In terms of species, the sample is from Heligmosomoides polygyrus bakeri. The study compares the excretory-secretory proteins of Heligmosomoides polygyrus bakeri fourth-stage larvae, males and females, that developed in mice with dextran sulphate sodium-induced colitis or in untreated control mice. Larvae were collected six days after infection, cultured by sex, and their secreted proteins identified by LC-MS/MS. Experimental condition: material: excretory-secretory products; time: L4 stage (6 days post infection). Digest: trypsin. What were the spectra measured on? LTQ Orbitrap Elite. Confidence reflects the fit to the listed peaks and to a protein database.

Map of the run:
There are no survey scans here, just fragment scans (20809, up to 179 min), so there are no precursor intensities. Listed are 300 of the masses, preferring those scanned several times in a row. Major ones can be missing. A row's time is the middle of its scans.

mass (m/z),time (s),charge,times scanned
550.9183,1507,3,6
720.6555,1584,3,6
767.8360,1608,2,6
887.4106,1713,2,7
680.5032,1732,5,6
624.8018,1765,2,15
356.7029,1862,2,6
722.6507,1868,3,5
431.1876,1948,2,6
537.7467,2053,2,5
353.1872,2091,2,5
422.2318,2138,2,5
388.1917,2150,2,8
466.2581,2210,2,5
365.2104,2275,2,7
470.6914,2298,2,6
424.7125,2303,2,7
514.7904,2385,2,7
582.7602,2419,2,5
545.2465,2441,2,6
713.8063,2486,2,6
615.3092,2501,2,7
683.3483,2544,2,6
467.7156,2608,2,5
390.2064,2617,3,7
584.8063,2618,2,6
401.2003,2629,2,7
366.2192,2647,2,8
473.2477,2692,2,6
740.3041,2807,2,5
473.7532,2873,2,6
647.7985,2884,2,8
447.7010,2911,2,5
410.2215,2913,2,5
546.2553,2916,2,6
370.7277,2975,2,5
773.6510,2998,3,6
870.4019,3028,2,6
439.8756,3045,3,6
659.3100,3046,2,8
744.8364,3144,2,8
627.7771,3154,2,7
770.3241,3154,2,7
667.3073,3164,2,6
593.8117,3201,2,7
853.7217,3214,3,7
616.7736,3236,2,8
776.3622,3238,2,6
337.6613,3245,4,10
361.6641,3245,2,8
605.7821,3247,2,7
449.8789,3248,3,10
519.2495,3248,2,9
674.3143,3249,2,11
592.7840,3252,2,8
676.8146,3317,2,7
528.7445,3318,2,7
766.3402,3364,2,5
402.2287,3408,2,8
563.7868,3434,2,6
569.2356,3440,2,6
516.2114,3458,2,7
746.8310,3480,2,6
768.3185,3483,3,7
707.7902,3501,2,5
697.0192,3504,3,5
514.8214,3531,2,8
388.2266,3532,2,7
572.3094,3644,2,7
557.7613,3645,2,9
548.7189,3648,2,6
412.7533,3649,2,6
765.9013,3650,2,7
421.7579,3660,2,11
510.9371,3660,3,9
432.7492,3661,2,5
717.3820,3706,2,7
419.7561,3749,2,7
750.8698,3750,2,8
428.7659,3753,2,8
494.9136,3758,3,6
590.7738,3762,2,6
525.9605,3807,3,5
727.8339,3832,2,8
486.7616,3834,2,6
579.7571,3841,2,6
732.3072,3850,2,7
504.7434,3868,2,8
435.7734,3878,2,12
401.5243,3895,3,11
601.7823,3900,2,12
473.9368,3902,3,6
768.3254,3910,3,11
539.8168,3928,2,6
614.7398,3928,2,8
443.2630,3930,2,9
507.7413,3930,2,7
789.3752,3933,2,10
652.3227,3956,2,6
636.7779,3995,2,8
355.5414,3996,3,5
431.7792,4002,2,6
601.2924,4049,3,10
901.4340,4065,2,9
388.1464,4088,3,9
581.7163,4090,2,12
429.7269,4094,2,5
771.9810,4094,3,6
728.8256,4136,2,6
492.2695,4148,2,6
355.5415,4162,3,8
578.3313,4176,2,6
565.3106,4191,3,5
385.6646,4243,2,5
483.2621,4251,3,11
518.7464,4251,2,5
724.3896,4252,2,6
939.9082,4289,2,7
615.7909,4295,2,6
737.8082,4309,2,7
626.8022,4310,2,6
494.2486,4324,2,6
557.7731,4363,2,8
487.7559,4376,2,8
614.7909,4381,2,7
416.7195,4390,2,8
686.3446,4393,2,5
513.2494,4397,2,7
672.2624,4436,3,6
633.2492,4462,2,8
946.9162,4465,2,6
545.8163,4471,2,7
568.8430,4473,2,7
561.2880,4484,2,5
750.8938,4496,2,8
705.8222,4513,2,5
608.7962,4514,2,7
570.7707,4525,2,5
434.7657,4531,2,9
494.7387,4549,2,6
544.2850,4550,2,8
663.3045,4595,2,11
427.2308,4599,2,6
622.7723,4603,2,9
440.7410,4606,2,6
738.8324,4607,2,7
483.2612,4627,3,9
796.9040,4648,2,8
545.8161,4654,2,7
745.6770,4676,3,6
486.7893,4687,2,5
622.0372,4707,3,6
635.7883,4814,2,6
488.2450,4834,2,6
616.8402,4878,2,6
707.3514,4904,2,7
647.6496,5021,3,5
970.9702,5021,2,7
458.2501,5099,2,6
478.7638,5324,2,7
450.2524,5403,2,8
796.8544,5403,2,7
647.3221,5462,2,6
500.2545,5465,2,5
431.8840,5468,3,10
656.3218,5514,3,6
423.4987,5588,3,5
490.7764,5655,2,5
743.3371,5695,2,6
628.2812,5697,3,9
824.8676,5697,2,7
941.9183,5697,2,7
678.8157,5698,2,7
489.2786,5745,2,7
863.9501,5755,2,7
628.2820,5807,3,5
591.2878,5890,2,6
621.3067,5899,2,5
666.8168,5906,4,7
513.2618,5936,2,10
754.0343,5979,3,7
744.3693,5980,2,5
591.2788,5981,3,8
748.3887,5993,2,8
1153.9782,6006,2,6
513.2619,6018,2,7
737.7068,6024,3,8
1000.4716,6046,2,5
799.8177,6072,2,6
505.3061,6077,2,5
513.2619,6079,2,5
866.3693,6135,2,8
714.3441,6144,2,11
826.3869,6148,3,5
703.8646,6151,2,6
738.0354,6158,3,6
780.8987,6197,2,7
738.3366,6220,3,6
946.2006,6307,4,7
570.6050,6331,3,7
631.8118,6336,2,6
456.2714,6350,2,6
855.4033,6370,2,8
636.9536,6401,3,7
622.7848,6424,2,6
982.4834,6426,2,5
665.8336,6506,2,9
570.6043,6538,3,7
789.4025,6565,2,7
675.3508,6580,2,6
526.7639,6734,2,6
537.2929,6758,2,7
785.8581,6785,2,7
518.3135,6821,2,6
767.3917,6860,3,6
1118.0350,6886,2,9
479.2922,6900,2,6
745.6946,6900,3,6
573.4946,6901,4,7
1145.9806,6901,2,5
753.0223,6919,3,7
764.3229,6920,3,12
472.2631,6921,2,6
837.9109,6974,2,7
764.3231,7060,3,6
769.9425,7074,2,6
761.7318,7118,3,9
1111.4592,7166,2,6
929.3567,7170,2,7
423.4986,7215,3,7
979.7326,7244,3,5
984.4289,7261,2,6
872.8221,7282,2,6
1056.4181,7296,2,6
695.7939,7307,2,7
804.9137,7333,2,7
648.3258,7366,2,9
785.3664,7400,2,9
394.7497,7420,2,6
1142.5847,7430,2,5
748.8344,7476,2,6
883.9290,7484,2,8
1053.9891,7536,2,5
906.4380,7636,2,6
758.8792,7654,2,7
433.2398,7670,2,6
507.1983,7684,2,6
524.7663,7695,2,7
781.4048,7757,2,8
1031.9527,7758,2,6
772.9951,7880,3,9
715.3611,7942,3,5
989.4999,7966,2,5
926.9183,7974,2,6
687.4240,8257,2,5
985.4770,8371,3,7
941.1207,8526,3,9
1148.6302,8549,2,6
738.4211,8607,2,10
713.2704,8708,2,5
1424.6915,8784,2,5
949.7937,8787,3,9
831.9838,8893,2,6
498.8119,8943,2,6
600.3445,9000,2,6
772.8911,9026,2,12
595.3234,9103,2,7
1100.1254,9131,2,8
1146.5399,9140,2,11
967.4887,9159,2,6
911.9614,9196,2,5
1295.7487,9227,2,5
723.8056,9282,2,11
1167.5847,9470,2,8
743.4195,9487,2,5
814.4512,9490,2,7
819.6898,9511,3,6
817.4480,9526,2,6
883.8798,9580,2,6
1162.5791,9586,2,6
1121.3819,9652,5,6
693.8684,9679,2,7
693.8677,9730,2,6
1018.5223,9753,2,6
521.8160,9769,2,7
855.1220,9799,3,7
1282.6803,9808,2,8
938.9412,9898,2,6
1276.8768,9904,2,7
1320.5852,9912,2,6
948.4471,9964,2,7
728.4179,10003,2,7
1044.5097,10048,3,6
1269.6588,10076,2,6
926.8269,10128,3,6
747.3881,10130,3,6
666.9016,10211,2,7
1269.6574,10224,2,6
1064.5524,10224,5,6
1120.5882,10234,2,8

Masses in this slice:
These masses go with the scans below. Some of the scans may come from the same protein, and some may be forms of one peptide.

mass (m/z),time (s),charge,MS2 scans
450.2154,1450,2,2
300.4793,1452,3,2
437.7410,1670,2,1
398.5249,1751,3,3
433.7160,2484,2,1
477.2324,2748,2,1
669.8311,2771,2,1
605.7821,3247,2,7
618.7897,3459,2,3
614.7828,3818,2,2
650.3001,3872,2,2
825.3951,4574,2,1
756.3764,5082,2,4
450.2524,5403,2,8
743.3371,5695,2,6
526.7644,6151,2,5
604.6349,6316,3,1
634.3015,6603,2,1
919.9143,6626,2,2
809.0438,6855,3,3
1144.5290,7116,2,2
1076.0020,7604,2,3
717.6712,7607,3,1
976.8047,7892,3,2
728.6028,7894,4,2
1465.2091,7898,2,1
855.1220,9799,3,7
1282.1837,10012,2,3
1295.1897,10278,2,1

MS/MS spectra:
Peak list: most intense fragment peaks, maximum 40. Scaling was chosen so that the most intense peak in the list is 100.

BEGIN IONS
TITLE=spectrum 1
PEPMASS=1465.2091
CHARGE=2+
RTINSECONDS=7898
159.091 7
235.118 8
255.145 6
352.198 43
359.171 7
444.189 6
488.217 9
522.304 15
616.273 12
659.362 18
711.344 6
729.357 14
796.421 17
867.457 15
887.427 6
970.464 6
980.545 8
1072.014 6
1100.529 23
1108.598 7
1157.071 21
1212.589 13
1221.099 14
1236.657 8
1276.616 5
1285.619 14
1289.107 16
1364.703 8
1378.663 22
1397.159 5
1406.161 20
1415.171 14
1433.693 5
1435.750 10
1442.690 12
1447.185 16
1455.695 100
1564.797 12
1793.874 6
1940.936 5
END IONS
Proposed peptide: TAWEQLGTTFNDEAQQQLAHHGLPHV as its M+1 isotope [99%]
Source protein: GLOBIN domain-containing protein (HPBE_LOCUS8958, A0A183FNA3)
Peak assignments: imm W (159.091), int. PH (235.118), y2 (255.145), y3 (352.198), b3 (359.171), int. WEQ (444.189), b4 (488.217), y5 (522.304), b5 (616.273), y6 (659.362), b6-18 (711.344), b6 (729.357), y7 (796.421), y8 (867.457), b8 (887.427), b9-18 (970.464), y9 (980.545), y19^2 (1072.014), y20^2 (1100.529), y10 (1108.598), y21^2 (1157.071), y22-17^2 (1212.589), y22^2 (1221.099), y11 (1236.657), y23-18^2 (1276.616), y23^2 (1285.619), b23^2 (1289.107), y24^2 (1378.663), b25-18^2 (1397.159), b25^2 (1406.161), y13 (1435.750), precursor-18^2 (1455.695), y14 (1564.797), y16 (1793.874), y17 (1940.936)

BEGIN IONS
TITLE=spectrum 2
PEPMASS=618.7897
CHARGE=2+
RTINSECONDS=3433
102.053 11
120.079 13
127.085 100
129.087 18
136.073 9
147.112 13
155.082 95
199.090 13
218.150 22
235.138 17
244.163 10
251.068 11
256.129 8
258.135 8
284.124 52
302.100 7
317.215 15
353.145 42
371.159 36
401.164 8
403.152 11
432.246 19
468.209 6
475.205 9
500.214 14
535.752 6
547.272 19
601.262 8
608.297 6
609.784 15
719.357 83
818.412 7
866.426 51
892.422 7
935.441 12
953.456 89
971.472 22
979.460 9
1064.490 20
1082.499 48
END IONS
Proposed peptide: [Delta:H(2)C(2)]-GAESFTADDVAK [90%]
Source protein: GLOBIN domain-containing protein (HPBE_LOCUS8958, A0A183FNA3)
Peak assignments: imm F (120.079), a2 (127.085), y1 (147.112), b2 (155.082), y2 (218.150), a3 (256.129), b3 (284.124), int. ADD (302.100), y3 (317.215), b4-18 (353.145), b4 (371.159), int. ADDV (401.164), y4 (432.246), b5-18 (500.214), y5 (547.272), b6-18 (601.262), precursor-18^2 (609.784), y7 (719.357), y8 (866.426), y9-18 (935.441), y9 (953.456), y10-18 (1064.490), y10 (1082.499)

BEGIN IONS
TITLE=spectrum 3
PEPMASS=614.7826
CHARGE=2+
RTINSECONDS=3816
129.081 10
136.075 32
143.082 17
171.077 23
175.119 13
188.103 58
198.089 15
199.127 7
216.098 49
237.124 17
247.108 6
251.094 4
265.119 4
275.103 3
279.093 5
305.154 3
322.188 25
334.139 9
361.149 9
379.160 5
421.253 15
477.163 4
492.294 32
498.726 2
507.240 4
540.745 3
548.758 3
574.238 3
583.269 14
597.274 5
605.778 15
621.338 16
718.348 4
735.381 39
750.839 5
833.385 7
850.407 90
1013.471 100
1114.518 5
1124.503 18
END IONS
Proposed peptide: NTYDNEAVFR [99%]
Source protein: GLOBIN domain-containing protein (HPBE_LOCUS8958, A0A183FNA3)
Peak assignments: imm Y (136.075), y1 (175.119), a2 (188.103), b2-18 (198.089), b2 (216.098), int. TY-28 (237.124), int. TY-18 (247.108), int. TY (265.119), y2 (322.188), b3-18 (361.149), b3 (379.160), y3 (421.253), b4-17 (477.163), y4 (492.294), y8-17^2 (498.726), y8^2 (507.240), y9-18^2 (548.758), precursor-18^2 (605.778), y5 (621.338), y6-17 (718.348), y6 (735.381), y7-17 (833.385), y7 (850.407), y8 (1013.471), y9 (1114.518)

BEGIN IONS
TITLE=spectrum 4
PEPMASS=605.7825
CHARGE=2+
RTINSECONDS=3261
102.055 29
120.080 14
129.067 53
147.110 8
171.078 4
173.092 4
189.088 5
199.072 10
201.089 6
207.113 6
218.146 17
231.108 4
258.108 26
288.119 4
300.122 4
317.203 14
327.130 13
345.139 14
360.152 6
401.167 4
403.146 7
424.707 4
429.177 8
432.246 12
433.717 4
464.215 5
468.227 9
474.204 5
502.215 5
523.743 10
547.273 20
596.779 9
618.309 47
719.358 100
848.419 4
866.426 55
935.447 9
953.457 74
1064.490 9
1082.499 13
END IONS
Against scan 2, this peptide measures about 26.01 Da lighter. Shared peaks include scan 2's y4, y5, y7, y8, y9 and y10. Moved by the same mass: that scan's b2 to 129.067, b3 to 258.108, b4 to 345.139.
Proposed peptide: GAESFTADDVAK [99%]
Source protein: GLOBIN domain-containing protein (HPBE_LOCUS8958, A0A183FNA3)
Peak assignments: imm E (102.055), imm F (120.080), b2 (129.067), int. TA (173.092), b3 (258.108), int. AES (288.119), b4-18 (327.130), b4 (345.139), int. ADDV (401.167), int. TADD (403.146), y8-18^2 (424.707), y4 (432.246), y8^2 (433.717), y9-18^2 (468.227), y5 (547.273), precursor-18^2 (596.779), y6 (618.309), y7 (719.358), y8-18 (848.419), y8 (866.426), y9-18 (935.447), y9 (953.457), y10-18 (1064.490), y10 (1082.499)

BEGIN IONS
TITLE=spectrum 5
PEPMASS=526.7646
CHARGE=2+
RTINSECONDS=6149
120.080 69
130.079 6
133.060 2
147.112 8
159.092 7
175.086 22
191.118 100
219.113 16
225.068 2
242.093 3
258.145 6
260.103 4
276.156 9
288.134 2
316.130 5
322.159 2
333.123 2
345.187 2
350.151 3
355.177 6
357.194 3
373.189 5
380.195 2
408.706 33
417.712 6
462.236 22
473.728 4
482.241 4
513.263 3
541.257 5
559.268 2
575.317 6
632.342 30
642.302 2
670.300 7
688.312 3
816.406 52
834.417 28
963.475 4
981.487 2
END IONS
Proposed peptide: AFW[Oxidation]GIWEK [90%]
Source protein: GLOBIN domain-containing protein (HPBE_LOCUS8958, A0A183FNA3)
Peak assignments: imm F (120.080), y1 (147.112), imm W (159.092), a2 (191.118), b2 (219.113), y2-18 (258.145), int. W[Oxidation]G (260.103), y2 (276.156), int. WE-28 (288.134), int. WE (316.130), int. FW[Oxidation]-28 (322.159), int. FW[Oxidation] (350.151), int. GIW (357.194), int. W[Oxidation]GI (373.189), y6-18^2 (408.706), y6^2 (417.712), y3 (462.236), y7-18^2 (482.241), int. W[Oxidation]GIW (559.268), y4 (575.317), y5 (632.342), y6-18 (816.406), y6 (834.417), y7-18 (963.475), y7 (981.487)

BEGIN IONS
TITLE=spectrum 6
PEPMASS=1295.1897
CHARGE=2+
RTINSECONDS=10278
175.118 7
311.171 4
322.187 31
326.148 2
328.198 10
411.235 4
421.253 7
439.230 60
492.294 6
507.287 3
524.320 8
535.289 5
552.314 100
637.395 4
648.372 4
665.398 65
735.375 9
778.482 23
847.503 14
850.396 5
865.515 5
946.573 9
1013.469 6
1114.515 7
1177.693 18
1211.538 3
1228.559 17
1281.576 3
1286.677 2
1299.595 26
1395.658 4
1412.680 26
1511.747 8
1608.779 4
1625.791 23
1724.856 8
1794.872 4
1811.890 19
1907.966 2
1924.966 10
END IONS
Against scan 3, the neutral mass is about 1360.81 Da heavier. Recurring here: scan 3's y1, y2, y3, y4, y6, y8 and y9.
Proposed peptide: [Delta:H(2)C(2)]-LGNQLLLSVNVLANTYDNEAVFR [90%]
Source protein: GLOBIN domain-containing protein (HPBE_LOCUS8958, A0A183FNA3)
Peak assignments: y1 (175.118), b3 (311.171), y2 (322.187), a4 (411.235), y3 (421.253), b4 (439.230), y4 (492.294), a5 (524.320), b5-17 (535.289), b5 (552.314), b6-17 (648.372), b6 (665.398), y6 (735.375), b7 (778.482), b8-18 (847.503), b8 (865.515), b9-18 (946.573), y8 (1013.469), y9 (1114.515), b11 (1177.693), y10-17 (1211.538), y10 (1228.559), y11-18 (1281.576), precursor-17^2 (1286.677), y11 (1299.595), y12-17 (1395.658), y12 (1412.680), y13 (1511.747), y14 (1625.791), y15 (1724.856), y16-17 (1794.872), y16 (1811.890), y17 (1924.966)

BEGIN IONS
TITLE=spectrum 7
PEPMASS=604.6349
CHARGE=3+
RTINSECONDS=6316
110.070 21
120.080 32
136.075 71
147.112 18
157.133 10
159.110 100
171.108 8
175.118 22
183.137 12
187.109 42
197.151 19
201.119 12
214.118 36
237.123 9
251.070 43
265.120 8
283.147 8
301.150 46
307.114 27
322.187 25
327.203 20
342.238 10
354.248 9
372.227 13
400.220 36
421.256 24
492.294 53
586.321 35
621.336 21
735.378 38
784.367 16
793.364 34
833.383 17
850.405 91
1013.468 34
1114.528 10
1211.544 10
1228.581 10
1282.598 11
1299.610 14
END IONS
Relative to scan 3, the neutral mass is about 583.33 Da heavier. Shared peaks include that scan's y2, y3, y4, y5, y6, y7, y8 and y9.
Proposed peptide: SVNVLANTYDNEAVFR [99%]
Source protein: GLOBIN domain-containing protein (HPBE_LOCUS8958, A0A183FNA3)
Peak assignments: imm F (120.080), imm Y (136.075), y1 (175.118), b2 (187.109), int. VN (214.118), int. TY-28 (237.123), int. TY (265.120), b3 (301.150), y2 (322.187), int. NVL (327.203), a4 (372.227), b4 (400.220), y3 (421.256), y4 (492.294), y5 (621.336), y6 (735.378), y7-17 (833.383), y7 (850.405), y8 (1013.468), y9 (1114.528), y10-17 (1211.544), y11 (1299.610)

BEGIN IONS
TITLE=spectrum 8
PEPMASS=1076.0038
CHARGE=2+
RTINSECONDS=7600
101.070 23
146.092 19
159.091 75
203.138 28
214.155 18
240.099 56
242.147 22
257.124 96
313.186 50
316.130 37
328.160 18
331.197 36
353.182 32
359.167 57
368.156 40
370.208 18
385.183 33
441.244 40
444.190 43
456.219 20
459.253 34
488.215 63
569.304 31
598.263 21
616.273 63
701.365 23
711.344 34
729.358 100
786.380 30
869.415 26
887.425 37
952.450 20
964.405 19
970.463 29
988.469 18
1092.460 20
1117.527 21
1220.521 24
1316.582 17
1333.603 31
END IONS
Proposed peptide: TAWEQLGTTFNDEAQQQLA [99%]
Source protein: GLOBIN domain-containing protein (HPBE_LOCUS8958, A0A183FNA3)
Peak assignments: imm Q (101.070), imm W (159.091), y2 (203.138), int. QL-28 (214.155), int. QL (242.147), int. QQ (257.124), y3-18 (313.186), int. WE (316.130), int. AQQ (328.160), y3 (331.197), b3 (359.167), int. QQL (370.208), int. QQQ (385.183), y4-18 (441.244), int. WEQ (444.190), int. AQQQ (456.219), y4 (459.253), b4 (488.215), b5-18 (598.263), b5 (616.273), a6 (701.365), b6-18 (711.344), b6 (729.358), b7 (786.380), b8-18 (869.415), b8 (887.425), b9-18 (970.463), b9 (988.469), b10-18 (1117.527)

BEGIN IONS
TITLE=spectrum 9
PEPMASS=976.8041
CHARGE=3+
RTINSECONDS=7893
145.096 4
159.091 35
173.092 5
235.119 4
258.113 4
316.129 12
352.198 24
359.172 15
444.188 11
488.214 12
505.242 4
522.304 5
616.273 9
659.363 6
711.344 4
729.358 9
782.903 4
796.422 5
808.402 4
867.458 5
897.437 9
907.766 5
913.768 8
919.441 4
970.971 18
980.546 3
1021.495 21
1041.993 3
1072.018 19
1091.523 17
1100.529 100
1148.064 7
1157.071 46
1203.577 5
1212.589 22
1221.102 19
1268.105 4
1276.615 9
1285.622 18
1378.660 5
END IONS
Relative to scan 8, this peptide measures about 777.40 Da heavier. Shared peaks include scan 8's b3, b4, b5 and b6. Shifted by that mass: scan 8's y2 to 980.546 (y9 here).
Proposed peptide: TAWEQLGTTFNDEAQQQLAHHGLPHV [99%]
Source protein: GLOBIN domain-containing protein (HPBE_LOCUS8958, A0A183FNA3)
Peak assignments: a2 (145.096), imm W (159.091), b2 (173.092), int. PH (235.119), int. WE (316.129), y3 (352.198), b3 (359.172), int. WEQ (444.188), b4 (488.214), y5 (522.304), b5 (616.273), y6 (659.363), b6-18 (711.344), b6 (729.358), y14^2 (782.903), y7 (796.422), y8 (867.458), y16^2 (897.437), y24^3 (919.441), y17^2 (970.971), y9 (980.546), y18^2 (1021.495), y19^2 (1072.018), y20-18^2 (1091.523), y20^2 (1100.529), y21-18^2 (1148.064), y21^2 (1157.071), y22-17^2 (1212.589), y22^2 (1221.102), y23-18^2 (1276.615), y23^2 (1285.622), y24^2 (1378.660)

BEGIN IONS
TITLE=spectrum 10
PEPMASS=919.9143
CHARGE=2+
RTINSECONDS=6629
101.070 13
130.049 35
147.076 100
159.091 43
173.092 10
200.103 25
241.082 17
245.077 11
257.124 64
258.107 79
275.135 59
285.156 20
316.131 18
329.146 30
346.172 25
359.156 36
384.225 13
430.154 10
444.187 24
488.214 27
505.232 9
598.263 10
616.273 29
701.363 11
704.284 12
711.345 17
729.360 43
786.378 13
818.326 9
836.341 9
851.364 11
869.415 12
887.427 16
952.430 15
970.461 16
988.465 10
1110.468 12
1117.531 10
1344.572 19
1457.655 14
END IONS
Against scan 8, the neutral mass is about 312.18 Da lighter. The peaks in common include scan 8's b4, b5, b6, b7, b8 and b9. Shifted by that mass: that scan's y4 to 147.076 (y1 here).
Proposed peptide: TAWEQLGTTFNDEAQQ [99%]
Source protein: GLOBIN domain-containing protein (HPBE_LOCUS8958, A0A183FNA3)
Peak assignments: imm Q (101.070), y1-17 (130.049), y1 (147.076), imm W (159.091), b2 (173.092), int. AQ (200.103), int. DE (245.077), y2-18 (257.124), y2-17 (258.107), y2 (275.135), int. WE (316.131), y3-17 (329.146), y3 (346.172), int. NDEA (430.154), int. WEQ (444.187), b4 (488.214), b5-18 (598.263), b5 (616.273), a6 (701.363), y6 (704.284), b6-18 (711.345), b6 (729.360), b7 (786.378), b8-18 (869.415), b8 (887.427), b9-18 (970.461), b9 (988.465), y10 (1110.468), b10-18 (1117.531)

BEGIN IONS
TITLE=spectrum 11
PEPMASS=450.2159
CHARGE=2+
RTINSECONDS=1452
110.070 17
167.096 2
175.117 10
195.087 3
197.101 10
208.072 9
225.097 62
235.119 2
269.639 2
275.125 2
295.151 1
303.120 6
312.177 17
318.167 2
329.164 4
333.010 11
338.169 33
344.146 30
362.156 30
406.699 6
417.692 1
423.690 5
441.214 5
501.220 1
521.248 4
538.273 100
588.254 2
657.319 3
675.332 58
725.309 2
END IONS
Proposed peptide: SHHPEHR [99%]
Source protein: GLOBIN domain-containing protein (HPBE_LOCUS8958, A0A183FNA3)
Peak assignments: imm H (110.070), y1 (175.117), a2 (197.101), b2 (225.097), int. HP (235.119), y4^2 (269.639), int. HH (275.125), y2-17 (295.151), y2 (312.177), y5-18^2 (329.164), y5^2 (338.169), b3-18 (344.146), b3 (362.156), y6^2 (406.699), int. HHPE (501.220), y4-17 (521.248), y4 (538.273), b5 (588.254), y5-18 (657.319), y5 (675.332), b6 (725.309)

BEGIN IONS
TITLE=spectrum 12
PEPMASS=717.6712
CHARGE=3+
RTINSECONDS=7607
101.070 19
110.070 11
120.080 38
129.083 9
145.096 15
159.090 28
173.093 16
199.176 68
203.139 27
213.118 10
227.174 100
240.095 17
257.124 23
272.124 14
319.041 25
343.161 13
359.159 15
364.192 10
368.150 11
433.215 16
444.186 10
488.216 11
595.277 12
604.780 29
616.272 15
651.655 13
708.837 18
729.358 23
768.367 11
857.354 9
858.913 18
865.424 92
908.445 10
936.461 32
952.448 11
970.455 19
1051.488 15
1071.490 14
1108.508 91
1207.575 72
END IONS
The same neutral mass as scan 8, at another charge and at about the same time. Recurring here: that scan's b4, b5, b6 and y2.
Proposed peptide: TAWEQLGTTFNDEAQQQLA [90%]
Source protein: GLOBIN domain-containing protein (HPBE_LOCUS8958, A0A183FNA3)
Peak assignments: imm Q (101.070), imm F (120.080), a2 (145.096), imm W (159.090), b2 (173.093), y2 (203.139), int. WEQ (444.186), b4 (488.216), b5 (616.272), b6 (729.358), b7-18 (768.367), b9-18 (970.455)

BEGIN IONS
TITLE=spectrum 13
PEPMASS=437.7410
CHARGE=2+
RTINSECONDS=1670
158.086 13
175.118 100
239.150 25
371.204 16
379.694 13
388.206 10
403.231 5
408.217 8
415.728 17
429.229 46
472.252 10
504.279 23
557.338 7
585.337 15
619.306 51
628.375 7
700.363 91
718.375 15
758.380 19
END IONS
Proposed peptide: VRDTIDR [99%]
Source protein: GLOBIN domain-containing protein (HPBE_LOCUS8958, A0A183FNA3)
Peak assignments: y1 (175.118), b2-17 (239.150), b3 (371.204), y6-17^2 (379.694), y6^2 (388.206), y3 (403.231), precursor-17^2 (429.229), b4 (472.252), y4 (504.279), a5 (557.338), b5 (585.337), y5 (619.306), b6 (700.363), y6-17 (758.380)

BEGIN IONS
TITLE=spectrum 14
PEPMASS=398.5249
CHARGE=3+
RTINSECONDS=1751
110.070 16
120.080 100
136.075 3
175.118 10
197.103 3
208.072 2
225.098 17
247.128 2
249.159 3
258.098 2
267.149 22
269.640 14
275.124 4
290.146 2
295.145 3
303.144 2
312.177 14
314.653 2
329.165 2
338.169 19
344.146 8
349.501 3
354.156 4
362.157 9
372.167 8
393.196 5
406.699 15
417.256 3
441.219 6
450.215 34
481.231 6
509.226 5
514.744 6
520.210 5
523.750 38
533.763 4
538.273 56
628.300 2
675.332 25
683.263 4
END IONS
Against scan 11, this peptide measures about 294.14 Da heavier. Shared peaks include that scan's y1, y2, y4, y4^2, y5, y5^2 and y6^2.
Proposed peptide: FFSHHPEHR [99%]
Source protein: GLOBIN domain-containing protein (HPBE_LOCUS8958, A0A183FNA3)
Peak assignments: imm H (110.070), imm F (120.080), y1 (175.118), int. SH-28 (197.103), int. SH (225.098), int. HH-28 (247.128), a2 (267.149), y4^2 (269.640), int. HH (275.124), b2 (295.145), y2 (312.177), y5-18^2 (329.165), y5^2 (338.169), int. SHH-18 (344.146), y8^3 (349.501), int. FSH-18 (354.156), int. SHH (362.157), int. FSH (372.167), y6^2 (406.699), y3 (441.219), y7^2 (450.215), int. FSHH (509.226), y8-18^2 (514.744), y8^2 (523.750), y4 (538.273), y5 (675.332)

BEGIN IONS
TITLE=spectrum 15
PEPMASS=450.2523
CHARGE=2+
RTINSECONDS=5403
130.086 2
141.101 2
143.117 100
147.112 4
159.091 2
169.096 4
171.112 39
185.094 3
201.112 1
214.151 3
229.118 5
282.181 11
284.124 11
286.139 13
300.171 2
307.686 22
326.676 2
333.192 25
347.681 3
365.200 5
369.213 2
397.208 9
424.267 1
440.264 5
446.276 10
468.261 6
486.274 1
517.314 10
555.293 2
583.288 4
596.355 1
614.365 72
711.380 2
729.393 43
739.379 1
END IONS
Proposed peptide: GLDPALWK [99%]
Source protein: GLOBIN domain-containing protein (HPBE_LOCUS8958, A0A183FNA3)
Peak assignments: y1-17 (130.086), int. PA-28 (141.101), a2 (143.117), y1 (147.112), imm W (159.091), int. PA (169.096), b2 (171.112), int. LD (229.118), int. PAL (282.181), int. DPA (284.124), b3 (286.139), int. LW (300.171), y5^2 (307.686), y2 (333.192), y6^2 (365.200), int. LDPA (397.208), y3 (446.276), int. PALW (468.261), y4 (517.314), y5 (614.365), y6-18 (711.380), y6 (729.393)

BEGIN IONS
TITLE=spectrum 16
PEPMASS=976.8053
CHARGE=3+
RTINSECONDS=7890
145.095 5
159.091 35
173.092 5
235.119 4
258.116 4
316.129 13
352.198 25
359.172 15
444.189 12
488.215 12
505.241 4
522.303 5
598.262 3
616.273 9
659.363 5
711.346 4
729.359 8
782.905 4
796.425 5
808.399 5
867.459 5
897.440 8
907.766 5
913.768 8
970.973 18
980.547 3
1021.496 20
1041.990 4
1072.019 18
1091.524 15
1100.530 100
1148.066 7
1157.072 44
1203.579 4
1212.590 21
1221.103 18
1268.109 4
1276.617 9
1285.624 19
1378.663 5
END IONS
The same precursor as scan 9 and at about the same time. Recurring here: scan 9's y17^2, y18^2, y19^2, y20^2, y21^2, y22^2, y23^2 and y24^2.
Proposed peptide: TAWEQLGTTFNDEAQQQLAHHGLPHV [99%]
Source protein: GLOBIN domain-containing protein (HPBE_LOCUS8958, A0A183FNA3)
Peak assignments: a2 (145.095), imm W (159.091), b2 (173.092), int. PH (235.119), int. WE (316.129), y3 (352.198), b3 (359.172), int. WEQ (444.189), b4 (488.215), y5 (522.303), b5-18 (598.262), b5 (616.273), y6 (659.363), b6-18 (711.346), b6 (729.359), y14^2 (782.905), y7 (796.425), y8 (867.459), y16^2 (897.440), y17^2 (970.973), y9 (980.547), y18^2 (1021.496), y19^2 (1072.019), y20-18^2 (1091.524), y20^2 (1100.530), y21-18^2 (1148.066), y21^2 (1157.072), y22-17^2 (1212.590), y22^2 (1221.103), y23-18^2 (1276.617), y23^2 (1285.624), y24^2 (1378.663)

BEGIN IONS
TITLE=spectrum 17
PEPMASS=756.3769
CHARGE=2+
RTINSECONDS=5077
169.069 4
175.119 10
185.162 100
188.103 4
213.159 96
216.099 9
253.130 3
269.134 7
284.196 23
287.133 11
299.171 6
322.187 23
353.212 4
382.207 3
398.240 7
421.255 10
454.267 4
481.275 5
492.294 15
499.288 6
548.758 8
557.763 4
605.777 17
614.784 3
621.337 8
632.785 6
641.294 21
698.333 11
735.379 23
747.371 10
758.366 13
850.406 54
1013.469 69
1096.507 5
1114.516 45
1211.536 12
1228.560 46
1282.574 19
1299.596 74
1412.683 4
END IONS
Against scan 3, this peptide measures about 283.19 Da heavier. The peaks in common include that scan's y2, y3, y4, y5, y6, y7, y8 and y9. Shifted by that mass: scan 3's b2 to 499.288 (b5 here).
Proposed peptide: VLANTYDNEAVFR [99%]
Source protein: GLOBIN domain-containing protein (HPBE_LOCUS8958, A0A183FNA3)
Peak assignments: y1 (175.119), int. NT-28 (188.103), b2 (213.159), int. NT (216.099), b3 (284.196), int. ANT (287.133), int. LAN (299.171), y2 (322.187), b4 (398.240), y3 (421.255), b5-18 (481.275), y4 (492.294), b5 (499.288), y9-18^2 (548.758), y9^2 (557.763), y10-18^2 (605.777), y10^2 (614.784), y5 (621.337), y11-18^2 (641.294), y12-17^2 (698.333), y6 (735.379), precursor-18^2 (747.371), y7 (850.406), y8 (1013.469), y9-18 (1096.507), y9 (1114.516), y10-17 (1211.536), y10 (1228.560), y11-17 (1282.574), y11 (1299.596), y12 (1412.683)

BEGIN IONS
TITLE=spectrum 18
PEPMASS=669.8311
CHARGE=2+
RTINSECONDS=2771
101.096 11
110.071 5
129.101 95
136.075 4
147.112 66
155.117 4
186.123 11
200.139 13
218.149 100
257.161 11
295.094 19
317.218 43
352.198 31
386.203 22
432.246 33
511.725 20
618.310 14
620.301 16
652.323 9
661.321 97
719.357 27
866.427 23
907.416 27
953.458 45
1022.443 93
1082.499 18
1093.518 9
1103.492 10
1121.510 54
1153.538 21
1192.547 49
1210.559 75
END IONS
Compared with scan 4, the neutral mass is about 128.10 Da heavier. Shared peaks include that scan's y4, y6, y7, y8, y9 and y10. Shifted by that mass: that scan's b2 to 257.161 (b3 here), b3 to 386.203 (b4 here).
Proposed peptide: KGAESFTADDVAK [99%]
Source protein: GLOBIN domain-containing protein (HPBE_LOCUS8958, A0A183FNA3)
Peak assignments: y1-18 (129.101), y1 (147.112), b2 (186.123), y2-18 (200.139), y2 (218.149), b3 (257.161), y3 (317.218), b4 (386.203), y4 (432.246), b10^2 (511.725), y6 (618.310), b6 (620.301), precursor-17^2 (661.321), y7 (719.357), y8 (866.427), b9 (907.416), y9 (953.458), b10 (1022.443), y10 (1082.499), a11 (1093.518), b11-18 (1103.492), b11 (1121.510), y11 (1153.538), b12 (1192.547), y12 (1210.559)

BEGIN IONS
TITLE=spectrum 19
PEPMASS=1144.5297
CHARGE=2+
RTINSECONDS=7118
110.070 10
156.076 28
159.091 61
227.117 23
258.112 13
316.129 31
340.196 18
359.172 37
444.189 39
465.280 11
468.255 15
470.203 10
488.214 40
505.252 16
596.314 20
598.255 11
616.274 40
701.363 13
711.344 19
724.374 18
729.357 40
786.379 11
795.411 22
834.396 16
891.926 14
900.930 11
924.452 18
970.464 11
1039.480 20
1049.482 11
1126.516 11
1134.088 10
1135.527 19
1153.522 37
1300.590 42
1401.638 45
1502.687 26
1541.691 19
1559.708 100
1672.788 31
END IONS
Against scan 8, this peptide measures about 137.05 Da heavier. Shared peaks include scan 8's b3, b4, b5, b6 and b7. Moved by the same mass: that scan's y2 to 340.196 (y3 here), y3 to 468.255 (y4 here), y4 to 596.314 (y5 here).
Proposed peptide: TAWEQLGTTFNDEAQQQLAH [99%]
Source protein: GLOBIN domain-containing protein (HPBE_LOCUS8958, A0A183FNA3)
Peak assignments: imm H (110.070), y1 (156.076), imm W (159.091), y2 (227.117), int. WE (316.129), y3 (340.196), b3 (359.172), int. WEQ (444.189), y4 (468.255), b4-18 (470.203), b4 (488.214), y5 (596.314), b5 (616.274), a6 (701.363), b6-18 (711.344), y6 (724.374), b6 (729.357), b7 (786.379), y7 (795.411), y16-18^2 (891.926), y16^2 (900.930), y8 (924.452), b9-18 (970.464), y9 (1039.480), y18-18^2 (1049.482), y10 (1153.522), y11 (1300.590), y12 (1401.638), y13 (1502.687), y14-18 (1541.691), y14 (1559.708), y15 (1672.788)

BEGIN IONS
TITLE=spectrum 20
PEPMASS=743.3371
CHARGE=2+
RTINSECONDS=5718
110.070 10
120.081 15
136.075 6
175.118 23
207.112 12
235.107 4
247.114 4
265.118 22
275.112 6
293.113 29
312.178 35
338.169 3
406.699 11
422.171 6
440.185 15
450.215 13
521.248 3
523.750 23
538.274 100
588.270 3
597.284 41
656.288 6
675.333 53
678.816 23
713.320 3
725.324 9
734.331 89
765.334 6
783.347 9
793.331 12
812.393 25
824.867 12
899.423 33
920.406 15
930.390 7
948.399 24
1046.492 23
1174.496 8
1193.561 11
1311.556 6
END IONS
Relative to scan 14, the neutral mass is about 292.11 Da heavier. Shared peaks include scan 14's y1, y2, y4, y5, y5^2, y6^2, y7^2 and y8^2.
Proposed peptide: EYFFSHHPEHR [99%]
Source protein: GLOBIN domain-containing protein (HPBE_LOCUS8958, A0A183FNA3)
Peak assignments: imm H (110.070), imm F (120.081), imm Y (136.075), y1 (175.118), int. FS-28 (207.112), int. FS (235.107), a2 (265.118), b2 (293.113), y2 (312.178), y5^2 (338.169), y6^2 (406.699), b3-18 (422.171), b3 (440.185), y7^2 (450.215), y4-17 (521.248), y8^2 (523.750), y4 (538.274), y9^2 (597.284), y5 (675.333), y10^2 (678.816), precursor-18^2 (734.331), b6-18 (793.331), y6 (812.393), y7 (899.423), a7 (920.406), b7-18 (930.390), b7 (948.399), y8 (1046.492), b9 (1174.496), y9 (1193.561), b10 (1311.556)

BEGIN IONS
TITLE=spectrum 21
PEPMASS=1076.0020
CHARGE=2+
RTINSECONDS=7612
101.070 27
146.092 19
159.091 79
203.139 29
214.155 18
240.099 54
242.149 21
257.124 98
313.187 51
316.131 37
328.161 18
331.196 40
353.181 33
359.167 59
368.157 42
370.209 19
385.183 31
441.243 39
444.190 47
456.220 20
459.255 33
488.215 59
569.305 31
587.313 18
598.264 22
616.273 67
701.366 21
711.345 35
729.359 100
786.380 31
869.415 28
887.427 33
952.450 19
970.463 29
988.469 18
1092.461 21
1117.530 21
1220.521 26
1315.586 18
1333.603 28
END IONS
Same neutral mass as scan 12, in a different charge state and at about the same time. Recurring here: that scan's b4, b5, b6 and y2.
Proposed peptide: TAWEQLGTTFNDEAQQQLA [99%]
Source protein: GLOBIN domain-containing protein (HPBE_LOCUS8958, A0A183FNA3)
Peak assignments: imm Q (101.070), imm W (159.091), y2 (203.139), int. QL-28 (214.155), int. QL (242.149), int. QQ (257.124), y3-18 (313.187), int. WE (316.131), int. AQQ (328.161), y3 (331.196), b3 (359.167), int. QQL (370.209), int. QQQ (385.183), y4-18 (441.243), int. WEQ (444.190), int. AQQQ (456.220), y4 (459.255), b4 (488.215), y5 (587.313), b5-18 (598.264), b5 (616.273), a6 (701.366), b6-18 (711.345), b6 (729.359), b7 (786.380), b8-18 (869.415), b8 (887.427), b9-18 (970.463), b9 (988.469), b10-18 (1117.530)

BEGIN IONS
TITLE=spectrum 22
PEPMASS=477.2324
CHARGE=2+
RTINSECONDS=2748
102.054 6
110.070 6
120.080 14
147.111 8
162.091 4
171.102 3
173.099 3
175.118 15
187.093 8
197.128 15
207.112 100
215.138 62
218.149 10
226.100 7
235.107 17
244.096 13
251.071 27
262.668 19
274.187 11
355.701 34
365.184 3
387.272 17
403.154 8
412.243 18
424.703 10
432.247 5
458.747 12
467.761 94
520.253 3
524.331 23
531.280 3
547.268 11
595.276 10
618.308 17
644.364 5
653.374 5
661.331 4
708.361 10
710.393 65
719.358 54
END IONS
Compared with scan 4, this peptide measures about 257.10 Da lighter. Recurring here: scan 4's y4, y5, y6 and y7.
Proposed peptide: SFTADDVAK [99%]
Source protein: GLOBIN domain-containing protein (HPBE_LOCUS8958, A0A183FNA3)
Peak assignments: imm F (120.080), y1 (147.111), a2 (207.112), y2 (218.149), b2 (235.107), y8-18^2 (424.703), y4 (432.247), y5 (547.268), y6 (618.308), y7 (719.358)

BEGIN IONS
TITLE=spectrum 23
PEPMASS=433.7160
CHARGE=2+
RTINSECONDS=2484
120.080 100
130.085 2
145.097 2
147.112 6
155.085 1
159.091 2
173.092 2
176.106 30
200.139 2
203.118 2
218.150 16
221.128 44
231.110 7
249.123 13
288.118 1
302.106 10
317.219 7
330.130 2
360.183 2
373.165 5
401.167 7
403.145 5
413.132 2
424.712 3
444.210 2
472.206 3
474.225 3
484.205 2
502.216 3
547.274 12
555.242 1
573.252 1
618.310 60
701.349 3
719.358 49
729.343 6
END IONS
Against scan 22, the neutral mass is about 87.03 Da lighter. The peaks in common include that scan's y1, y2, y5, y6 and y7.
Proposed peptide: FTADDVAK [99%]
Source protein: GLOBIN domain-containing protein (HPBE_LOCUS8958, A0A183FNA3)
Peak assignments: imm F (120.080), y1-17 (130.085), int. TA-28 (145.097), y1 (147.112), int. TA (173.092), y2-18 (200.139), y2 (218.150), a2 (221.128), b2-18 (231.110), b2 (249.123), int. TAD (288.118), y3 (317.219), int. DDV (330.130), y7^2 (360.183), int. ADDV (401.167), int. TADD (403.145), precursor-18^2 (424.712), y5 (547.274), y6 (618.310), y7-18 (701.349), y7 (719.358)

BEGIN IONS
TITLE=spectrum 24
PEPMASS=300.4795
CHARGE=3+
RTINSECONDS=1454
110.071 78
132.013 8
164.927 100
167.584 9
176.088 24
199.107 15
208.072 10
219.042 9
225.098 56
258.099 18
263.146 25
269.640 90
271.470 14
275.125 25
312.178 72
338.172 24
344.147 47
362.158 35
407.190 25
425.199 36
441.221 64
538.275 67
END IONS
Same neutral mass as scan 11, in a different charge state and at about the same time. Shared peaks include scan 11's b2, b3, y2, y4, y4^2 and y5^2.
Proposed peptide: SHHPEHR [98%]
Source protein: GLOBIN domain-containing protein (HPBE_LOCUS8958, A0A183FNA3)
Peak assignments: imm H (110.071), b2 (225.098), y4^2 (269.640), y6^3 (271.470), int. HH (275.125), y2 (312.178), y5^2 (338.172), b3-18 (344.147), b3 (362.158), y3 (441.221), y4 (538.275)

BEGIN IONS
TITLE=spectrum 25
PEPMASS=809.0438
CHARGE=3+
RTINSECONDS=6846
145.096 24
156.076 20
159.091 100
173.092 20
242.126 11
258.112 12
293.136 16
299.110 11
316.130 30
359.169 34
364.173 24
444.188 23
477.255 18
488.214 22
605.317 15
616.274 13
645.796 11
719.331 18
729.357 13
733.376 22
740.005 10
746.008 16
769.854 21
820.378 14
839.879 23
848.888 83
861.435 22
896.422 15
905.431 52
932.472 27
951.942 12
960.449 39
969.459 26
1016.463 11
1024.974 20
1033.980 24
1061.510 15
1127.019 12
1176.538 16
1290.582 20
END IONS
Compared with scan 19, the neutral mass is about 137.06 Da heavier. Recurring here: that scan's b3, b4, b5, b6 and y1. Shifted by that mass: scan 19's y2 to 364.173 (y3 here), y3 to 477.255 (y4 here), y4 to 605.317 (y5 here), y5 to 733.376 (y6 here), y6 to 861.435 (y7 here).
Proposed peptide: TAWEQLGTTFNDEAQQQLAHH [99%]
Source protein: GLOBIN domain-containing protein (HPBE_LOCUS8958, A0A183FNA3)
Peak assignments: a2 (145.096), y1 (156.076), imm W (159.091), b2 (173.092), y2 (293.136), int. WE (316.130), b3 (359.169), y3 (364.173), int. WEQ (444.188), y4 (477.255), b4 (488.214), y5 (605.317), b5 (616.274), y11^2 (645.796), y12^2 (719.331), b6 (729.357), y6 (733.376), y13^2 (769.854), y14^2 (820.378), y15-18^2 (839.879), y15^2 (848.888), y7 (861.435), y16-18^2 (896.422), y16^2 (905.431), y8 (932.472), y17-18^2 (960.449), y17^2 (969.459), y18-18^2 (1024.974), y18^2 (1033.980), y9 (1061.510), y19^2 (1127.019), y10 (1176.538), y11 (1290.582)

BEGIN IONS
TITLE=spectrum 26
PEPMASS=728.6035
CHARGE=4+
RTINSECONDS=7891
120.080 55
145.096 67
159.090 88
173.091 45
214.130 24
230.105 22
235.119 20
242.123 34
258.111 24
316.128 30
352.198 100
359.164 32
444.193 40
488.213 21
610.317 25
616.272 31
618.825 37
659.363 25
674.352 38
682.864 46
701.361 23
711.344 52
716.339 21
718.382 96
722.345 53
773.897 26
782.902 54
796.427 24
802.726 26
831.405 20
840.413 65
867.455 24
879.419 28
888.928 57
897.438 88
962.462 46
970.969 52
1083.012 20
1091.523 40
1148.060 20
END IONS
Proposed peptide: unassigned

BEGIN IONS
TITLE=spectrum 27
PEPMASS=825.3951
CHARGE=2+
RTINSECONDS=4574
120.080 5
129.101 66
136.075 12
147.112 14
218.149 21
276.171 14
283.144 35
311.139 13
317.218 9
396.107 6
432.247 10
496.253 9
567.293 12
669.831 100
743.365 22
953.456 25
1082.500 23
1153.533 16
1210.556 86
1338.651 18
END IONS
Proposed peptide: YFKGAESFTADDVAK as its M+1 isotope [99%]
Source protein: GLOBIN domain-containing protein (HPBE_LOCUS8958, A0A183FNA3)
Peak assignments: imm F (120.080), y1-18 (129.101), imm Y (136.075), y1 (147.112), y2 (218.149), int. FK (276.171), a2 (283.144), b2 (311.139), y3 (317.218), y4 (432.247), b4 (496.253), b5 (567.293), y13^2 (669.831), y14^2 (743.365), y9 (953.456), y10 (1082.500), y11 (1153.533), y12 (1210.556), y13 (1338.651)

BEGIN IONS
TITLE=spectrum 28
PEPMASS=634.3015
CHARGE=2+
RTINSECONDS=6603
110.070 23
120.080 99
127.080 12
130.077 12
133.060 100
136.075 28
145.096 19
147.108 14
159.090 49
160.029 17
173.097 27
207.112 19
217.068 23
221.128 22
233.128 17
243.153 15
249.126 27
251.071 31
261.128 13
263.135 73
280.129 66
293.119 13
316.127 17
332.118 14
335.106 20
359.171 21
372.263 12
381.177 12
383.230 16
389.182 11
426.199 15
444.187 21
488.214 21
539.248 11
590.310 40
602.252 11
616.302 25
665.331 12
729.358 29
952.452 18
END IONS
Against scan 10, this peptide measures about 571.23 Da lighter. The peaks in common include scan 10's b4 and b6. Moved by the same mass: scan 10's y6 to 133.060 (y1 here), y10 to 539.248 (y5 here).
Proposed peptide: TAWEQLGTTFN [99%]
Source protein: GLOBIN domain-containing protein (HPBE_LOCUS8958, A0A183FNA3)
Peak assignments: imm F (120.080), y1 (133.060), a2 (145.096), imm W (159.090), y2 (280.129), int. WE (316.127), b3 (359.171), y3 (381.177), int. WEQ (444.187), b4 (488.214), y5 (539.248), b6 (729.358)

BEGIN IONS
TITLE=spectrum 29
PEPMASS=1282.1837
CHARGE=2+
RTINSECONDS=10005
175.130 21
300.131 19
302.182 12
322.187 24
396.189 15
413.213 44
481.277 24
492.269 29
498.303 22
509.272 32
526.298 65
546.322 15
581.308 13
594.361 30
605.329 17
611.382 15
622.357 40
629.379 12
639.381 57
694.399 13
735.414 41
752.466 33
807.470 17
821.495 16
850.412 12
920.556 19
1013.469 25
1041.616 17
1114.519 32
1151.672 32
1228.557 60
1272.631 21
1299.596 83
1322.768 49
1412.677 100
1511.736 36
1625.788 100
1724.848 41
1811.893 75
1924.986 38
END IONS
Compared with scan 6, the neutral mass is about 26.01 Da lighter. Shared peaks include scan 6's y10, y11, y12, y13, y14, y15, y16 and y17. Moved by the same mass: that scan's b4 to 413.213, b5 to 526.298, b6 to 639.381, b7 to 752.466, b11 to 1151.672.
Proposed peptide: LGNQLLLSVNVLANTYDNEAVFR [99%]
Source protein: GLOBIN domain-containing protein (HPBE_LOCUS8958, A0A183FNA3)
Peak assignments: int. GNQ (300.131), y2 (322.187), b4-17 (396.189), b4 (413.213), a5 (498.303), b5-17 (509.272), b5 (526.298), a6 (611.382), b6-17 (622.357), b6 (639.381), b7 (752.466), b8-18 (821.495), y7 (850.412), b9-18 (920.556), y8 (1013.469), y9 (1114.519), b11 (1151.672), y10 (1228.557), y11 (1299.596), y12 (1412.677), y13 (1511.736), y14 (1625.788), y15 (1724.848), y16 (1811.893), y17 (1924.986)

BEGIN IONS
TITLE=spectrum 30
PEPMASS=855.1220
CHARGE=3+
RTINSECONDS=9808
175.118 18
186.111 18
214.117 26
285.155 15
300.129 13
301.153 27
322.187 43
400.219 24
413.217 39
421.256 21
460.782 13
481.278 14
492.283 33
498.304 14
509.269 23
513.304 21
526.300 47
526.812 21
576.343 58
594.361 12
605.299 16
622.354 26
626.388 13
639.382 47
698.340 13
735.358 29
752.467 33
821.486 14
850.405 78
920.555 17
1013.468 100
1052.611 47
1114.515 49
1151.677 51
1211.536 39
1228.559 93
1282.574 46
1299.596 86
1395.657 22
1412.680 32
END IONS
The same neutral mass as scan 29, in a different charge state, but 3 min earlier. Shared peaks include that scan's b11, y2, y7, y8, y9, y10, y11 and y12.
Proposed peptide: LGNQLLLSVNVLANTYDNEAVFR [99%]
Source protein: GLOBIN domain-containing protein (HPBE_LOCUS8958, A0A183FNA3)
Peak assignments: y1 (175.118), int. VN (214.117), b3 (285.155), int. GNQ (300.129), y2 (322.187), int. SVNV (400.219), b4 (413.217), y3 (421.256), a5 (498.304), b5-17 (509.269), b5 (526.300), b6-17 (622.354), b6 (639.382), b7 (752.467), b8-18 (821.486), y7 (850.405), b9-18 (920.555), y8 (1013.468), b10 (1052.611), y9 (1114.515), b11 (1151.677), y10-17 (1211.536), y10 (1228.559), y11-17 (1282.574), y11 (1299.596), y12-17 (1395.657), y12 (1412.680)

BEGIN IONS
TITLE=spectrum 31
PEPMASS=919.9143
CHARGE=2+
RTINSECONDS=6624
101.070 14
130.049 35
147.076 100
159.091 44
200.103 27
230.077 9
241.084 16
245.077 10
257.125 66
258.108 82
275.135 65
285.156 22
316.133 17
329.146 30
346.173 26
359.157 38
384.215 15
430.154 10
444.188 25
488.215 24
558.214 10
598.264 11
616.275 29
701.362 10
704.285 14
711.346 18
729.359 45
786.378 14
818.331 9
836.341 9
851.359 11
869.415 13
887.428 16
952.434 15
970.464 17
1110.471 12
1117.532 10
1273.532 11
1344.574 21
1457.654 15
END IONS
Same precursor as scan 10 and at about the same time. The peaks in common include scan 10's b6, b7, b8, y1, y2, y3, y6 and y10.
Proposed peptide: TAWEQLGTTFNDEAQQ [99%]
Source protein: GLOBIN domain-containing protein (HPBE_LOCUS8958, A0A183FNA3)
Peak assignments: imm Q (101.070), y1-17 (130.049), y1 (147.076), imm W (159.091), int. AQ (200.103), int. ND (230.077), int. DE (245.077), y2-18 (257.125), y2-17 (258.108), y2 (275.135), y3-17 (329.146), y3 (346.173), int. NDEA (430.154), int. WEQ (444.188), b4 (488.215), b5-18 (598.264), b5 (616.275), a6 (701.362), y6 (704.285), b6-18 (711.346), b6 (729.359), b7 (786.378), y7 (851.359), b8-18 (869.415), b8 (887.428), b9-18 (970.464), y10 (1110.471), b10-18 (1117.532)

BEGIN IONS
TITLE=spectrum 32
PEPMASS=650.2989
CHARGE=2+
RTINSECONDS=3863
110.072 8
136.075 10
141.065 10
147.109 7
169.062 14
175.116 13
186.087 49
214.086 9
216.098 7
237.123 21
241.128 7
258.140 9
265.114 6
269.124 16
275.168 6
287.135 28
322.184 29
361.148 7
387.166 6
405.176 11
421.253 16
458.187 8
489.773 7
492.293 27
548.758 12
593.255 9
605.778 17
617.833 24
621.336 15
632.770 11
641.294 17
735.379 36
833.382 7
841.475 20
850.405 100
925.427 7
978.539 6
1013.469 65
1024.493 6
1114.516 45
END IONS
Relative to scan 3, the neutral mass is about 71.03 Da heavier. Shared peaks include scan 3's y2, y3, y4, y5, y6, y7, y8 and y9. Shifted by that mass: that scan's b2 to 287.135 (b3 here).
Proposed peptide: ANTYDNEAVFR [99%]
Source protein: GLOBIN domain-containing protein (HPBE_LOCUS8958, A0A183FNA3)
Peak assignments: imm Y (136.075), b2-17 (169.062), b2 (186.087), int. NT (216.098), b3-18 (269.124), b3 (287.135), y2 (322.184), y3 (421.253), y4 (492.293), y9-18^2 (548.758), y10-18^2 (605.778), y5 (621.336), precursor-18^2 (641.294), y6 (735.379), y7-17 (833.382), y7 (850.405), y8 (1013.469), y9 (1114.516)

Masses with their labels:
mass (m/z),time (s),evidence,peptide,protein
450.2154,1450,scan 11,SHHPEHR,GLOBIN domain-containing protein (A0A183FNA3)
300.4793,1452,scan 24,SHHPEHR,GLOBIN domain-containing protein (A0A183FNA3)
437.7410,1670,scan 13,VRDTIDR,GLOBIN domain-containing protein (A0A183FNA3)
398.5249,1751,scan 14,FFSHHPEHR,GLOBIN domain-containing protein (A0A183FNA3)
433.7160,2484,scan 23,FTADDVAK,GLOBIN domain-containing protein (A0A183FNA3)
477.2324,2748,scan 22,SFTADDVAK,GLOBIN domain-containing protein (A0A183FNA3)
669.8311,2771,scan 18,KGAESFTADDVAK,GLOBIN domain-containing protein (A0A183FNA3)
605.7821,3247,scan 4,GAESFTADDVAK,GLOBIN domain-containing protein (A0A183FNA3)
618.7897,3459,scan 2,[Delta:H(2)C(2)]-GAESFTADDVAK,GLOBIN domain-containing protein (A0A183FNA3)
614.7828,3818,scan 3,NTYDNEAVFR,GLOBIN domain-containing protein (A0A183FNA3)
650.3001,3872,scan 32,ANTYDNEAVFR,GLOBIN domain-containing protein (A0A183FNA3)
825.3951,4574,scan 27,YFKGAESFTADDVAK as its M+1 isotope,GLOBIN domain-containing protein (A0A183FNA3)
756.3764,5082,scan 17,VLANTYDNEAVFR,GLOBIN domain-containing protein (A0A183FNA3)
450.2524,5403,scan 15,GLDPALWK,GLOBIN domain-containing protein (A0A183FNA3)
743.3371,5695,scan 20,EYFFSHHPEHR,GLOBIN domain-containing protein (A0A183FNA3)
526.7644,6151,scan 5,AFW[Oxidation]GIWEK,GLOBIN domain-containing protein (A0A183FNA3)
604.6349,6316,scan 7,SVNVLANTYDNEAVFR,GLOBIN domain-containing protein (A0A183FNA3)
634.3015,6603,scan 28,TAWEQLGTTFN,GLOBIN domain-containing protein (A0A183FNA3)
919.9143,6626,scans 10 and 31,TAWEQLGTTFNDEAQQ,GLOBIN domain-containing protein (A0A183FNA3)
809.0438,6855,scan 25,TAWEQLGTTFNDEAQQQLAHH,GLOBIN domain-containing protein (A0A183FNA3)
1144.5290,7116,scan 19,TAWEQLGTTFNDEAQQQLAH,GLOBIN domain-containing protein (A0A183FNA3)
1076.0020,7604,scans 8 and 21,TAWEQLGTTFNDEAQQQLA,GLOBIN domain-containing protein (A0A183FNA3)
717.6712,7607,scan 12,TAWEQLGTTFNDEAQQQLA,GLOBIN domain-containing protein (A0A183FNA3)
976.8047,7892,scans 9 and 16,TAWEQLGTTFNDEAQQQLAHHGLPHV,GLOBIN domain-containing protein (A0A183FNA3)
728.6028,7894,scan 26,unassigned,-
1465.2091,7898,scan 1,TAWEQLGTTFNDEAQQQLAHHGLPHV as its M+1 isotope,GLOBIN domain-containing protein (A0A183FNA3)
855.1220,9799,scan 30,LGNQLLLSVNVLANTYDNEAVFR,GLOBIN domain-containing protein (A0A183FNA3)
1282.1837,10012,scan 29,LGNQLLLSVNVLANTYDNEAVFR,GLOBIN domain-containing protein (A0A183FNA3)
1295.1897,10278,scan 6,[Delta:H(2)C(2)]-LGNQLLLSVNVLANTYDNEAVFR,GLOBIN domain-containing protein (A0A183FNA3)

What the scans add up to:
- Scans 1, 2, 3, 4, 5, 6, 7, 8, 9, 10, 11, 12, 13, 14, 15, 16, 17, 18, 19, 20, 21, 22, 23, 24, 25, 27, 28, 29, 30, 31 and 32: 22 peptides of GLOBIN domain-containing protein (HPBE_LOCUS8958, A0A183FNA3). These scans cover residues 52-62, 64-78, 85-107, 110-116, 121-136 and 151-176 of its 176 residues.